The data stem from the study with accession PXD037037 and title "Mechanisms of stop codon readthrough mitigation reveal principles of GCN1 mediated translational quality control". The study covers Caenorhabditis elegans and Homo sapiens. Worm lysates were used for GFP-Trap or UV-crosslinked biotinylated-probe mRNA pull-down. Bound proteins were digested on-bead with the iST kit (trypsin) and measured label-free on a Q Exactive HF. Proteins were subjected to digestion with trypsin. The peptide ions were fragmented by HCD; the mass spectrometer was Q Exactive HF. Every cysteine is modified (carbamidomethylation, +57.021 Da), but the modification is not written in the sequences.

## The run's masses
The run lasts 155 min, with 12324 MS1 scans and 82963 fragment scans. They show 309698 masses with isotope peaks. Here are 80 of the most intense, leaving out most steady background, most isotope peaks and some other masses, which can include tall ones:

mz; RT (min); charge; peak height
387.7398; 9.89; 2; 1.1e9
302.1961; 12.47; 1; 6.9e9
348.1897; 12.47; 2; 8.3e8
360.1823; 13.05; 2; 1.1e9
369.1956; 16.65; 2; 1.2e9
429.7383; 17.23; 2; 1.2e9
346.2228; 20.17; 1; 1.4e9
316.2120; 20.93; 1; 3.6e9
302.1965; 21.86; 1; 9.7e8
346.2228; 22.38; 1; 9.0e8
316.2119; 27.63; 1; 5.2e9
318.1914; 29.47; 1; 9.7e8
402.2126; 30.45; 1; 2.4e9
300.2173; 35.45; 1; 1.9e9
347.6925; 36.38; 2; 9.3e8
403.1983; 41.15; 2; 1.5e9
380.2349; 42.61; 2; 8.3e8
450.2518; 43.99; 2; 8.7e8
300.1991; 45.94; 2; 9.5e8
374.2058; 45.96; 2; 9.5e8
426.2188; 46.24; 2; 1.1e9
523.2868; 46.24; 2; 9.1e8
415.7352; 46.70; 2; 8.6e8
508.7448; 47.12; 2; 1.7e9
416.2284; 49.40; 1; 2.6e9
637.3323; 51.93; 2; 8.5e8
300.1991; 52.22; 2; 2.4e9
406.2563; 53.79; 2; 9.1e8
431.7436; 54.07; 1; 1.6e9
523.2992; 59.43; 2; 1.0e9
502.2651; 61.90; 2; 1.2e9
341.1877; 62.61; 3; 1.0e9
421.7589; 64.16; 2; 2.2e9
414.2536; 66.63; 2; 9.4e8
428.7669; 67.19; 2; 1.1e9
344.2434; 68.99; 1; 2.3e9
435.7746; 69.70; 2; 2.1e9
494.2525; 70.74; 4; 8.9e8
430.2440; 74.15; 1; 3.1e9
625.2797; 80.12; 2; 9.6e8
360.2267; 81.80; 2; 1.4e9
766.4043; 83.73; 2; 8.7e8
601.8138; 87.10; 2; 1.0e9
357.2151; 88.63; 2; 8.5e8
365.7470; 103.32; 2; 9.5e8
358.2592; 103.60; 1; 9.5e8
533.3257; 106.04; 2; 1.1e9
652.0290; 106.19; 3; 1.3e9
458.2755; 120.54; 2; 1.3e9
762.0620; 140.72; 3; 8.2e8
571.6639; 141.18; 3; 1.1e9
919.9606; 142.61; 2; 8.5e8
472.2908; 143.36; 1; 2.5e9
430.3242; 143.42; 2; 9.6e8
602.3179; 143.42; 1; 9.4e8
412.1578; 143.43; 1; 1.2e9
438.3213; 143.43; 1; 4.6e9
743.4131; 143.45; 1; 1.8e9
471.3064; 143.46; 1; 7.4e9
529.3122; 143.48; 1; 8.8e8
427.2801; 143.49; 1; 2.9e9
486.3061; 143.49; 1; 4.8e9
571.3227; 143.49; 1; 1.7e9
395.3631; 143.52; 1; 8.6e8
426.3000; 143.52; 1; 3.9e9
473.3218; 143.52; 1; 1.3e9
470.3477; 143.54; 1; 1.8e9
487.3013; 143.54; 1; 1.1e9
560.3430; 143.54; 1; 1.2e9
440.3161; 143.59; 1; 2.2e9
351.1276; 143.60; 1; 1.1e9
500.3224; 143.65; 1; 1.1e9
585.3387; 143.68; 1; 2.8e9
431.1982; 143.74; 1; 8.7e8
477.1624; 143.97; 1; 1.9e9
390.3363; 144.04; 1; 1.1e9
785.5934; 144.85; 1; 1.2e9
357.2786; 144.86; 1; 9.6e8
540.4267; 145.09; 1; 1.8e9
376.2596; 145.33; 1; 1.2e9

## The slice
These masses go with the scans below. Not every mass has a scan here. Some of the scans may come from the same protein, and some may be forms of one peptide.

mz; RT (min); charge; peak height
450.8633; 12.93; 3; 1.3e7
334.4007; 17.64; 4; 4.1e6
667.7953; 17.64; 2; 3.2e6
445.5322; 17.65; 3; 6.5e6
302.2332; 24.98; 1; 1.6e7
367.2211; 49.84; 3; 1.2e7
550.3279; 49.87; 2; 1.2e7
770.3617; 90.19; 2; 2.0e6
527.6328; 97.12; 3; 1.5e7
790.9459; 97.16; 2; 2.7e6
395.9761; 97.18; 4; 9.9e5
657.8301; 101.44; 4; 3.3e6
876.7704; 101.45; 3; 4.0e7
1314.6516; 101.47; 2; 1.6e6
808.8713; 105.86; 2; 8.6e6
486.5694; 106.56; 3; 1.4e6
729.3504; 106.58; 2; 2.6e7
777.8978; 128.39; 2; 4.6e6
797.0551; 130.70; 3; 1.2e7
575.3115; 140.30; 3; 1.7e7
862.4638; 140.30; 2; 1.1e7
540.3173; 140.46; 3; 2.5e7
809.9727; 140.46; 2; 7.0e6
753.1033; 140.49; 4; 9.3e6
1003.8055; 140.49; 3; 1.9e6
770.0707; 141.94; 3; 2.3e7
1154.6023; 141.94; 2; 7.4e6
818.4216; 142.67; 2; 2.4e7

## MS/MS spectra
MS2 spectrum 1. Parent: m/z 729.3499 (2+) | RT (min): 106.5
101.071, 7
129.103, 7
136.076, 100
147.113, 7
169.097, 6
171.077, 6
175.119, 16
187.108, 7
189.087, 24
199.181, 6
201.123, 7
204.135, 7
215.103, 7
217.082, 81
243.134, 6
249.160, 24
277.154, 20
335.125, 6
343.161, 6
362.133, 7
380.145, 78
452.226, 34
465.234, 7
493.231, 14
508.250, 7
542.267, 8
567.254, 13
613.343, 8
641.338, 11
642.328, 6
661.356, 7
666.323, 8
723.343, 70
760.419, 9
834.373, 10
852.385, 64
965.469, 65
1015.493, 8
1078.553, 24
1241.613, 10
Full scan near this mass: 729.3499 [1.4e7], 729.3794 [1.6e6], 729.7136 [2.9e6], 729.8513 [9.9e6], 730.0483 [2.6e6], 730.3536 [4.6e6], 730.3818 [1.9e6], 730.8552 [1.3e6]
What it could be:
1. SEYLLEGVDNYR: near certain
From: Myosin-11 (nmy-1, Q20641)
Ion assignments: Imm-Y 136.076; y1 175.119; int. VD-CO 187.108; a2 189.087; int. VD 215.103; b2 217.082; int. LE 243.134; int. YL-CO 249.160; int. YL 277.154; b3-H2O 362.133; b3 380.145; y3 452.226; a4 465.234; b4 493.231; y4 567.254; y5 666.323; y6 723.343; y7-H2O 834.373; y7 852.385; y8 965.469; y9 1078.553; y10 1241.613

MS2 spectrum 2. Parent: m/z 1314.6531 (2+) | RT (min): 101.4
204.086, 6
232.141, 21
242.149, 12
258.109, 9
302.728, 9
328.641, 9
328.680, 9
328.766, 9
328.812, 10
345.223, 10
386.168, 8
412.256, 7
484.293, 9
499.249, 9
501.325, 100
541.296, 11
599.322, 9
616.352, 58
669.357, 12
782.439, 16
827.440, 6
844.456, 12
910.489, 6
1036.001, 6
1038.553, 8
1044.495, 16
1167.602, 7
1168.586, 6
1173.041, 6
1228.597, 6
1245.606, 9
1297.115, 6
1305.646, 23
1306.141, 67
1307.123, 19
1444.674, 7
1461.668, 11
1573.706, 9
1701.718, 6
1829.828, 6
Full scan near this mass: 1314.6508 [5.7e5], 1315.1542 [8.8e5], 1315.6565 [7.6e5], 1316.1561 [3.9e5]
What it could be:
1. AVIQEQLQQESENSAELDDIRGR: near certain
From: Myosin-11 (nmy-1, Q20641)
Ion assignments: y2 232.141; int. IQ 242.149; int. QE 258.109; int. QEQ 386.168; b4 412.256; y4-NH3 484.293; int. IQEQ 499.249; y4 501.325; b5 541.296; y5-NH3 599.322; y5 616.352; b6 669.357; b7 782.439; y7-NH3 827.440; y7 844.456; b8 910.489; y18-NH3++ 1036.001; b9 1038.553; y18++ 1044.495; b10 1167.602; y20++ 1173.041; y11-NH3 1228.597; y11 1245.606; p-H2O++ 1305.646; p-NH3++ 1306.141; y13-NH3 1444.674; y13 1461.668; y14-NH3 1573.706; y16-NH3 1829.828

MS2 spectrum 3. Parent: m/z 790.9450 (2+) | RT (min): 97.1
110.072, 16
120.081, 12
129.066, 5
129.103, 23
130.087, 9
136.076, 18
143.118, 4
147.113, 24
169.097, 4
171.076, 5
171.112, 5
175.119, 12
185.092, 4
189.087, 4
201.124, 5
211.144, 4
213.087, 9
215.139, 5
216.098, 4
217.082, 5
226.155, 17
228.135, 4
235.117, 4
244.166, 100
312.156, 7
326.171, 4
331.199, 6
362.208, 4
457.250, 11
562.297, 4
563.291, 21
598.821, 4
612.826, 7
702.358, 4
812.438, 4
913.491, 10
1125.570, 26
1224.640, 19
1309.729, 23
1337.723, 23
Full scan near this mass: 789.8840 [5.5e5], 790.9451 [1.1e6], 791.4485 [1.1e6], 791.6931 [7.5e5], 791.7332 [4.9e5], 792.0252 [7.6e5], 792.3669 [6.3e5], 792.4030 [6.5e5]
What it could be:
1. HRYEILTPDVIPK: near certain
From: Myosin-11 (nmy-1, Q20641)
Ion assignments: Imm-H 110.072; y1-H2O 129.103; y1-NH3 130.087; Imm-Y 136.076; y1 147.113; int. PD-CO 185.092; int. IP 211.144; int. PD 213.087; int. LT 215.139; y2-H2O 226.155; y2 244.166; int. PDV 312.156; b7++ 457.250; int. RYEI 562.297; b9++ 563.291; b10++ 612.826; b6 812.438; b7 913.491; b9 1125.570; b10 1224.640; a11 1309.729; b11 1337.723

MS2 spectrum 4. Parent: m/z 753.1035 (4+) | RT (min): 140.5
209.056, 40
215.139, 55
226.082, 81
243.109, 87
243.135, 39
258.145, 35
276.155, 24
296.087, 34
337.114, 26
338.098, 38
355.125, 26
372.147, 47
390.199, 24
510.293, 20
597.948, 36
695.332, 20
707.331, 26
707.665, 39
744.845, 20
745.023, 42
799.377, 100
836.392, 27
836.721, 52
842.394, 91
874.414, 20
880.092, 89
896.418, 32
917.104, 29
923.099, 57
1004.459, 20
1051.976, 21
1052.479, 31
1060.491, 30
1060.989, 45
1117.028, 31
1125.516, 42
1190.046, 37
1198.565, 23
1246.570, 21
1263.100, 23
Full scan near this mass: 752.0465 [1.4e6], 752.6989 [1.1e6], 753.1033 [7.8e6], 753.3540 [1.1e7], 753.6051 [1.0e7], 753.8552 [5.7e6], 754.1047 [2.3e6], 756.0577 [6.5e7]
What it could be:
1. NQELEYIVNDMRDRLSEEEQQNEK: very likely
From: Myosin-11 (nmy-1, Q20641)
Ion assignments: int. EL-CO 215.139; b2-NH3 226.082; b2 243.109; int. EL 243.135; y2-H2O 258.145; y2 276.155; b3-NH3 355.125; b3 372.147; y3 390.199; y14+++ 597.948; y11++ 695.332; y17+++ 707.331; y17+++ isotope 707.665; b12-NH3++ 744.845; y18+++ 745.023; y19+++ 799.377; y20+++ 842.394; y21+++ 880.092; y14++ 896.418; y22+++ 923.099; y17-NH3++ 1051.976; y17-NH3++ isotope 1052.479; y17++ 1060.491; y17++ isotope 1060.989; y18++ 1117.028; y19-NH3++ 1190.046; y19++ 1198.565; b20++ 1246.570

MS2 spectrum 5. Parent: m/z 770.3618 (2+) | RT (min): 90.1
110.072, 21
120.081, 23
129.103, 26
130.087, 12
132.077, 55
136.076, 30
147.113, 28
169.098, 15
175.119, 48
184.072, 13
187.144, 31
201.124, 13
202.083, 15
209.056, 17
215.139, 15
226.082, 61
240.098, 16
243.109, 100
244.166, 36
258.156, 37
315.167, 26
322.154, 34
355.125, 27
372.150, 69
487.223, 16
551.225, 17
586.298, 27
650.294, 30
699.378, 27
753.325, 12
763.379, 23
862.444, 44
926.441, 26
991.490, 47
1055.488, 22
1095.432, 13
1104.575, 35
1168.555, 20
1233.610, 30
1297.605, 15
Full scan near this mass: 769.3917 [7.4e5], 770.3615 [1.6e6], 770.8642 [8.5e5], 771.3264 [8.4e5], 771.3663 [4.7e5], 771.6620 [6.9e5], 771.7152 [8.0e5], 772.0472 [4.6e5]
What it could be:
1. NQELEYIVNDM(+15.99)R: near certain
From: Myosin-11 (nmy-1, Q20641)
Ion assignments: Imm-Y 136.076; y1 175.119; b2-NH3 226.082; b2 243.109; y2-CH4SO 258.156; y2 322.154; b3-NH3 355.125; b3 372.150; y4-CH4SO 487.223; y4 551.225; y5-CH4SO 586.298; y5 650.294; y6-CH4SO 699.378; y6 763.379; y7-CH4SO 862.444; y7 926.441; y8-CH4SO 991.490; y8 1055.488; y9-CH4SO 1104.575; y10-CH4SO 1233.610; y10 1297.605

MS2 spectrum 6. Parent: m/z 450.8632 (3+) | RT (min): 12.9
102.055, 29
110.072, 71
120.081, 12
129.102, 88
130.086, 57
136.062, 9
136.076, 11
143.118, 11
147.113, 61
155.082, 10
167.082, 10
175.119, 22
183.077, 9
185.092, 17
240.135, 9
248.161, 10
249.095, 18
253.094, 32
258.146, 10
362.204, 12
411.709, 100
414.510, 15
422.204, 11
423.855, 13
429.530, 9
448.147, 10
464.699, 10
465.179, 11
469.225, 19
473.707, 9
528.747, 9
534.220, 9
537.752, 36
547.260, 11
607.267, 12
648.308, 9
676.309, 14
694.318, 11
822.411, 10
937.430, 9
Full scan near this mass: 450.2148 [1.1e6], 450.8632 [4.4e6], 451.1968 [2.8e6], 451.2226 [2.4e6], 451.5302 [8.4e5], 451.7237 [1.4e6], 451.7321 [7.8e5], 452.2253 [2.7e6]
What it could be:
1. M(+15.99)EHDFRENEK: very likely
From: Myosin-11 (nmy-1, Q20641)
Ion assignments: Imm-E 102.055; Imm-H 110.072; Imm-F 120.081; y1-H2O 129.102; y1-NH3 130.086; y1 147.113; int. HD 253.094; y2-H2O 258.146; y6++ 411.709; p-CH4SO+++ 429.530; y7++ 469.225; y8-H2O++ 528.747; y8++ 537.752; int. FREN 547.260; y6 822.411; y7 937.430

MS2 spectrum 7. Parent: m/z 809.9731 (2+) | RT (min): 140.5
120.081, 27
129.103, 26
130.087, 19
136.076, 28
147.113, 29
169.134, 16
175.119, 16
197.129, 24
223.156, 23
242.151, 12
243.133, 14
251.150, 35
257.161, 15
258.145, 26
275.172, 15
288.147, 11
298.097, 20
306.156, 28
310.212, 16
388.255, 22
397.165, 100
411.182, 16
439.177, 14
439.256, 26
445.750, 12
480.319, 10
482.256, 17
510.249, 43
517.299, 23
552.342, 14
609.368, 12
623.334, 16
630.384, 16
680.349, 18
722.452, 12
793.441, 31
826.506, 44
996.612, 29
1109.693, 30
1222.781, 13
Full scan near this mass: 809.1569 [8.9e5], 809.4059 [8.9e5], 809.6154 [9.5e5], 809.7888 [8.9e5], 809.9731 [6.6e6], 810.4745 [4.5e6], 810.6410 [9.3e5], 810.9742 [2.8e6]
What it could be:
1. VCHLLGLPVIELQK: near certain
From: Myosin-11 (nmy-1, Q20641)
Ion assignments: y1-H2O 129.103; y1-NH3 130.087; y1 147.113; int. PV-CO 169.134; int. PV 197.129; int. HL-CO 223.156; int. LQ 242.151; int. IE 243.133; int. HL 251.150; y2-H2O 257.161; y2-NH3 258.145; y2 275.172; int. CH 298.097; int. LPV 310.212; y3 388.255; b3 397.165; int. CHL 411.182; int. PVIE 439.256; b8++ 445.750; a4 482.256; b4 510.249; y4 517.299; int. PVIEL 552.342; b5 623.334; y5 630.384; b6 680.349; b7 793.441; y7 826.506; y9 996.612; y10 1109.693; y11 1222.781

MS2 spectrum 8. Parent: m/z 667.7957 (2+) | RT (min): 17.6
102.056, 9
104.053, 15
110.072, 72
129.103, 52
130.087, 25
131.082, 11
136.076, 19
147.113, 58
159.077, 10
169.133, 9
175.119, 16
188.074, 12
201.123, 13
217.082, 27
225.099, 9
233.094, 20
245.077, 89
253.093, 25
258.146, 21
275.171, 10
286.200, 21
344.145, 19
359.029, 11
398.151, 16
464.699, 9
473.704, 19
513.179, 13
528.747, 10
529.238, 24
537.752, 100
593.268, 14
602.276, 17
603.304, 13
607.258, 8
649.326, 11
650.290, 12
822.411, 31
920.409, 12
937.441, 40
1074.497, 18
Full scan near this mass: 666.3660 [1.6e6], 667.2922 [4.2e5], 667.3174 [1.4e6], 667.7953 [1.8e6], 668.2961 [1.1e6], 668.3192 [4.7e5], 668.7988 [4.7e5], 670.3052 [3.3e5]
Relative to scan 6, this peptide measures about 15.99 Da lighter. Recurring here: scan 6's y1, y6, y7 and y8++.
What it could be:
1. MEHDFRENEK: near certain
From: Myosin-11 (nmy-1, Q20641)
Ion assignments: Imm-E 102.056; Imm-M 104.053; Imm-H 110.072; y1-H2O 129.103; y1-NH3 130.087; y1 147.113; int. HD-CO 225.099; a2 233.094; int. HD 253.093; y2-H2O 258.146; b3 398.151; b4 513.179; y8-H2O++ 528.747; y8-NH3++ 529.238; y8++ 537.752; y9-H2O++ 593.268; y9++ 602.276; y6 822.411; y7-NH3 920.409; y7 937.441; y8 1074.497

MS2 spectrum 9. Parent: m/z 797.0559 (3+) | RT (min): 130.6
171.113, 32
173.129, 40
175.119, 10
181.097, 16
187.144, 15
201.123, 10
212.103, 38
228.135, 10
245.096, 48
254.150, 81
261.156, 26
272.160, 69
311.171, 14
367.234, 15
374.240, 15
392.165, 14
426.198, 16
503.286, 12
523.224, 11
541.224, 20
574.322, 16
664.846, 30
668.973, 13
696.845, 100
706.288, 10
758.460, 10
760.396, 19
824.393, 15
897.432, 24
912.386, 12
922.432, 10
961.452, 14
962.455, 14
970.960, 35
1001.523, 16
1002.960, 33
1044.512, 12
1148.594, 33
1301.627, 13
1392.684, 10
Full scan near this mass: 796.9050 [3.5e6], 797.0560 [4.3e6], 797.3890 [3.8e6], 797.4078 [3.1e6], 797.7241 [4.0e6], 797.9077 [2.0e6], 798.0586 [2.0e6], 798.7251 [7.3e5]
What it could be:
1. GITLPNVDDVQEFHSTINSM(+15.99)R: very likely
From: Myosin-11 (nmy-1, Q20641)
Ion assignments: b2 171.113; y1 175.119; b3-H2O 254.150; b3 272.160; int. PNV 311.171; b4-H2O 367.234; int. PNVD 426.198; y4 523.224; int. PNVDD 541.224; y7-CH4SO 760.396; y7 824.393; y8 961.452; y8 isotope 962.455; y17-CH4SO++ 970.960; y17++ 1002.960; y11-CH4SO 1301.627

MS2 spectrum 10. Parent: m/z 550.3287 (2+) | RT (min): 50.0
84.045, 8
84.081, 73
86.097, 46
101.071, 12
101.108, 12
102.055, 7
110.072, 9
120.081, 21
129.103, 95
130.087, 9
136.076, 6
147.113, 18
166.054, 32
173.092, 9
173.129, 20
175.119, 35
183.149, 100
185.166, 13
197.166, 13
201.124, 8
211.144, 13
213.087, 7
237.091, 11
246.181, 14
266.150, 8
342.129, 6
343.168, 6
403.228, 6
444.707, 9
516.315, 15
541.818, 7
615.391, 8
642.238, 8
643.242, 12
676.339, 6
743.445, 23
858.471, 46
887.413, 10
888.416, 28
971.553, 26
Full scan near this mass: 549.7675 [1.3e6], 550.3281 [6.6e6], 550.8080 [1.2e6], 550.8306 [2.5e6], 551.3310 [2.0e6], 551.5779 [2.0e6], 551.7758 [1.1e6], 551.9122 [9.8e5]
What it could be:
1. KLDQVIVER: near certain
From: Myosin-11 (nmy-1, Q20641)
Ion assignments: Imm-E-H2O 84.045; Imm-K-NH3 84.081; Imm-L/I 86.097; Imm-Q 101.071; a1 101.108; Imm-E 102.055; y1 175.119; y3 403.228; y4 516.315; p-NH3++ 541.818; y5 615.391; y6 743.445; y7 858.471; y8 971.553

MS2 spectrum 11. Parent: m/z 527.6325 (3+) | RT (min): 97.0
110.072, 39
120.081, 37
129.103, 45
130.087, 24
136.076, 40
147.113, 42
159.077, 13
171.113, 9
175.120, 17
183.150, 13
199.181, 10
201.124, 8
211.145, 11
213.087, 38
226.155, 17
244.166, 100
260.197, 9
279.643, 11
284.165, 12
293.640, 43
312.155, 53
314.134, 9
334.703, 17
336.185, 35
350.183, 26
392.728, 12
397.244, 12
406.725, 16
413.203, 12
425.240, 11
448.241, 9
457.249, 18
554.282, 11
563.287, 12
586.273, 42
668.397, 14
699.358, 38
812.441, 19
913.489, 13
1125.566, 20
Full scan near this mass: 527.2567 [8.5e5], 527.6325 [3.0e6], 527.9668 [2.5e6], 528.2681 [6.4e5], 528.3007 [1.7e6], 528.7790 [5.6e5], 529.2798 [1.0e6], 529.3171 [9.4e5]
The same neutral mass as scan 3, in a different charge state and at about the same time. Recurring here: that scan's b6, b7, b7++, b9, b9++, y1 and y2.
What it could be:
1. HRYEILTPDVIPK: near certain
From: Myosin-11 (nmy-1, Q20641)
Ion assignments: Imm-H 110.072; y1-H2O 129.103; y1-NH3 130.087; Imm-Y 136.076; y1 147.113; int. IP-CO 183.150; int. IP 211.145; int. PD 213.087; y2-H2O 226.155; y2 244.166; b4++ 293.640; int. PDV 312.155; int. TPD 314.134; y6++ 334.703; b5++ 350.183; b6++ 406.725; int. TPDV 413.203; int. PDVI 425.240; b7-H2O++ 448.241; b7++ 457.249; b9-H2O++ 554.282; b9++ 563.287; b4 586.273; y6 668.397; b5 699.358; b6 812.441; b7 913.489; b9 1125.566

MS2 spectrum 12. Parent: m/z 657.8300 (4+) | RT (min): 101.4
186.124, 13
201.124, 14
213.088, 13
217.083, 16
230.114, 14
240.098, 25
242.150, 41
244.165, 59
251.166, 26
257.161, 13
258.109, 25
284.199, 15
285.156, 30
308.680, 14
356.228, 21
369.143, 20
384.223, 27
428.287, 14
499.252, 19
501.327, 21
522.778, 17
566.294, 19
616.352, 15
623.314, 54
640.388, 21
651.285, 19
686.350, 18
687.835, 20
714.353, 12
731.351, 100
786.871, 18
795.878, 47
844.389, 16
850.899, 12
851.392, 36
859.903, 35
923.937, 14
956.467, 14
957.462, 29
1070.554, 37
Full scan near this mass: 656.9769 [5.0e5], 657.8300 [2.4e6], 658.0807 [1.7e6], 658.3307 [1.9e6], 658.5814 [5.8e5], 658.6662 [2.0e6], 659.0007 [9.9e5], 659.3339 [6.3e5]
What it could be:
1. AVIQEQLQQESENSAELDDIRGR: near certain
From: Myosin-11 (nmy-1, Q20641)
Ion assignments: int. ES 217.083; int. QE-CO 230.114; int. QE-H2O 240.098; int. IQ 242.150; y4++ 251.166; int. QE 258.109; b3 284.199; y5++ 308.680; int. IQEQ 499.252; y4 501.327; y9++ 522.778; y10++ 566.294; y5 616.352; y11++ 623.314; y12++ 687.835; y6-NH3 714.353; y13++ 731.351; y14-H2O++ 786.871; y14++ 795.878; y15-H2O++ 850.899; y15-NH3++ 851.392; y15++ 859.903; y16++ 923.937; y8-NH3 956.467

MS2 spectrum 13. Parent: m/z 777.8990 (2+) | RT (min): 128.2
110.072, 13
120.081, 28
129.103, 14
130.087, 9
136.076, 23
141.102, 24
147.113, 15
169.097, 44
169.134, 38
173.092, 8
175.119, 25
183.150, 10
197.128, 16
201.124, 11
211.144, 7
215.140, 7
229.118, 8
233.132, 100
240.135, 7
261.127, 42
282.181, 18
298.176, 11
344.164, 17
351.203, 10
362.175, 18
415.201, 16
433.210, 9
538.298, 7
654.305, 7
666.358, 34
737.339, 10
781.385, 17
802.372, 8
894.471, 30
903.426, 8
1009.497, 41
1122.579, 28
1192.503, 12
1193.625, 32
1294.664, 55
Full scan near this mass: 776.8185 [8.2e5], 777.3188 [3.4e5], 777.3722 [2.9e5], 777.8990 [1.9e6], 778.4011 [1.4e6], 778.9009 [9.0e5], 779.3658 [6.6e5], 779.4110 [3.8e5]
What it could be:
1. M(+15.99)ITALDIDTNLYR: near certain
From: Myosin-11 (nmy-1, Q20641)
Ion assignments: Imm-Y 136.076; int. TA 173.092; y1 175.119; b2-CH4SO 197.128; int. LD-CO 201.124; int. IT 215.140; int. LD 229.118; a2 233.132; b2 261.127; b3-CH4SO 298.176; b3-H2O 344.164; b3 362.175; b4-H2O 415.201; b4 433.210; y5 666.358; y6 781.385; y7 894.471; y8 1009.497; y9 1122.579; y10 1193.625; y11 1294.664

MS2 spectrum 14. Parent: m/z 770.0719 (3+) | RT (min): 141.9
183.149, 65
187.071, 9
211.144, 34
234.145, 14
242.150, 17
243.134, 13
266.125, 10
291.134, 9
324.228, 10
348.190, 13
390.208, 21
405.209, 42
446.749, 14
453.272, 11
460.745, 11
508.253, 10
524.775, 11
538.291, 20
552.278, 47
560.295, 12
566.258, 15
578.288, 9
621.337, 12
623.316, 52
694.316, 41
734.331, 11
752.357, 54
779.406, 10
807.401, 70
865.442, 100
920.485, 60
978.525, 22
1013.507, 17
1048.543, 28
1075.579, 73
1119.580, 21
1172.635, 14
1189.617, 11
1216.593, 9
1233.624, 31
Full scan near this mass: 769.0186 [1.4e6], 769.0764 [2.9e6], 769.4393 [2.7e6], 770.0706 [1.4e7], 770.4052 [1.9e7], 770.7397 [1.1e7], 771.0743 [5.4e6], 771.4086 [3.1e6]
What it could be:
1. GELEHQLLQANPILEAFGNSK: near certain
From: Myosin-11 (nmy-1, Q20641)
Ion assignments: int. PI-CO 183.149; b2 187.071; int. PI 211.144; y2 234.145; int. QL 242.150; int. EL 243.134; int. HQ 266.125; int. PIL 324.228; y3 348.190; y4 405.209; int. PILE 453.272; b8++ 460.745; int. LEHQ 508.253; b9++ 524.775; y10++ 538.291; y5 552.278; b10++ 560.295; b5 566.258; y6 623.316; b6 694.316; y7 752.357; a7 779.406; b7 807.401; y8 865.442; b8 920.485; y9 978.525; b9 1048.543; y10 1075.579; b10 1119.580; y11 1189.617; b11-NH3 1216.593; b11 1233.624

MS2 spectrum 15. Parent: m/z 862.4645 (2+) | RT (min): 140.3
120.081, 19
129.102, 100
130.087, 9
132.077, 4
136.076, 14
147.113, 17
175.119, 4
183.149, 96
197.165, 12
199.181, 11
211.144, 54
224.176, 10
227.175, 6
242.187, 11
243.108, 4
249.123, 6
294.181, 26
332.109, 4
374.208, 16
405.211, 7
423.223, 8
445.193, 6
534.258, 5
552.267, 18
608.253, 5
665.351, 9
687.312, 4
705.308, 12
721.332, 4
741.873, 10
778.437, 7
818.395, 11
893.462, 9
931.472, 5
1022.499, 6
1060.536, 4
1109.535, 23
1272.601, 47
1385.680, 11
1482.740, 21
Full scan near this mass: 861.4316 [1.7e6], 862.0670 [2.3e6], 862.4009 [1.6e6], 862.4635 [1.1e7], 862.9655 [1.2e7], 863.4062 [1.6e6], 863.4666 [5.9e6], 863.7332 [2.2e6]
What it could be:
1. KLPIYSEDLIEEFK: near certain
From: Myosin-11 (nmy-1, Q20641)
Ion assignments: Imm-F 120.081; y1-H2O 129.102; y1-NH3 130.087; Imm-Y 136.076; y1 147.113; int. LP-CO 183.149; int. LI-CO 199.181; int. LP 211.144; b2-H2O 224.176; int. LI 227.175; b2 242.187; y2 294.181; int. SED 332.109; int. PIY 374.208; y3-H2O 405.211; y3 423.223; int. SEDL 445.193; y4-H2O 534.258; y4 552.267; y5 665.351; int. PIYSED 705.308; y12++ 741.873; y6 778.437; y7 893.462; y8 1022.499; y9 1109.535; y10 1272.601; y11 1385.680; y12 1482.740

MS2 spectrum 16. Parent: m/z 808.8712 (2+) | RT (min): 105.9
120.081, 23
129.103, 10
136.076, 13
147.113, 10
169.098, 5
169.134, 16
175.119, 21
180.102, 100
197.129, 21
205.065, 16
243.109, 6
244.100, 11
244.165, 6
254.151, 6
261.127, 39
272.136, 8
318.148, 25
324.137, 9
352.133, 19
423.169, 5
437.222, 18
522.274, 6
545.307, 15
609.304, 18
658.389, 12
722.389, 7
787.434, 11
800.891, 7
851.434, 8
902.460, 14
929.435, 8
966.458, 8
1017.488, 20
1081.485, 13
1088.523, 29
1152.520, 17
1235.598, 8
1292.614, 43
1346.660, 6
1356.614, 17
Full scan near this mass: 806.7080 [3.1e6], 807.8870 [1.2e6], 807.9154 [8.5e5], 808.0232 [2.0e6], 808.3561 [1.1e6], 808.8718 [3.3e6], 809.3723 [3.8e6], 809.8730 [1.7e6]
What it could be:
1. IM(+15.99)GFADDEISSIM(+15.99)R: near certain
From: Myosin-11 (nmy-1, Q20641)
Ion assignments: Imm-F 120.081; y1 175.119; b2-CH4SO 197.129; b3-CH4SO 254.151; b2 261.127; b3 318.148; int. M(+15.99)GF 352.133; int. M(+15.99)GFA 423.169; y4 522.274; y5-CH4SO 545.307; y5 609.304; y6-CH4SO 658.389; y6 722.389; y7-CH4SO 787.434; y7 851.434; y8-CH4SO 902.460; y8 966.458; y9-CH4SO 1017.488; y9 1081.485; y10-CH4SO 1088.523; y10 1152.520; y11-CH4SO 1235.598; y12-CH4SO 1292.614; y12 1356.614

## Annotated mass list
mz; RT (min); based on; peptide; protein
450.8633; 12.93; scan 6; M(+15.99)EHDFRENEK; nmy-1
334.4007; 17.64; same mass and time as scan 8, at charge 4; MEHDFRENEK; nmy-1
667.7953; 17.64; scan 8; MEHDFRENEK; nmy-1
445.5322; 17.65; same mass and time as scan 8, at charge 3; MEHDFRENEK; nmy-1
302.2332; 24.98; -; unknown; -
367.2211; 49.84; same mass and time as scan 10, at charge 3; KLDQVIVER; nmy-1
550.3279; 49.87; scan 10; KLDQVIVER; nmy-1
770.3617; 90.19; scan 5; NQELEYIVNDM(+15.99)R; nmy-1
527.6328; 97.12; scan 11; HRYEILTPDVIPK; nmy-1
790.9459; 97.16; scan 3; HRYEILTPDVIPK; nmy-1
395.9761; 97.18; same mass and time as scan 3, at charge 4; HRYEILTPDVIPK; nmy-1
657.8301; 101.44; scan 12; AVIQEQLQQESENSAELDDIRGR; nmy-1
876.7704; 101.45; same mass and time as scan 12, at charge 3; AVIQEQLQQESENSAELDDIRGR; nmy-1
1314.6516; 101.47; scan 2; AVIQEQLQQESENSAELDDIRGR; nmy-1
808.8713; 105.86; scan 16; IM(+15.99)GFADDEISSIM(+15.99)R; nmy-1
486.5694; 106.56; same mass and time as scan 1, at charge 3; SEYLLEGVDNYR; nmy-1
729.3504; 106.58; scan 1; SEYLLEGVDNYR; nmy-1
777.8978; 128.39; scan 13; M(+15.99)ITALDIDTNLYR; nmy-1
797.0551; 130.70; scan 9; GITLPNVDDVQEFHSTINSM(+15.99)R; nmy-1
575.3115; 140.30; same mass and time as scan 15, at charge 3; KLPIYSEDLIEEFK; nmy-1
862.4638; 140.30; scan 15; KLPIYSEDLIEEFK; nmy-1
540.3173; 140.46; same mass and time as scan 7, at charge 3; VCHLLGLPVIELQK; nmy-1
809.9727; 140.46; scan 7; VCHLLGLPVIELQK; nmy-1
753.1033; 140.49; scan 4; NQELEYIVNDMRDRLSEEEQQNEK; nmy-1
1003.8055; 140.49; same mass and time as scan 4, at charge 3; NQELEYIVNDMRDRLSEEEQQNEK; nmy-1
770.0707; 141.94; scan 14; GELEHQLLQANPILEAFGNSK; nmy-1
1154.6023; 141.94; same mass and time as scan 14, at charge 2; GELEHQLLQANPILEAFGNSK; nmy-1
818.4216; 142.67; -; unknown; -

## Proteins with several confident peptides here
- Scans 1, 2, 3, 4, 5, 6, 7, 8, 9, 10, 11, 12, 13, 14, 15 and 16: 13 peptides of Myosin-11 (nmy-1, Q20641). These scans cover residues 123-136, 219-239, 304-315, 321-355, 388-401, 725-737, 749-761, 870-911 and 916-939 of its 1963 residues.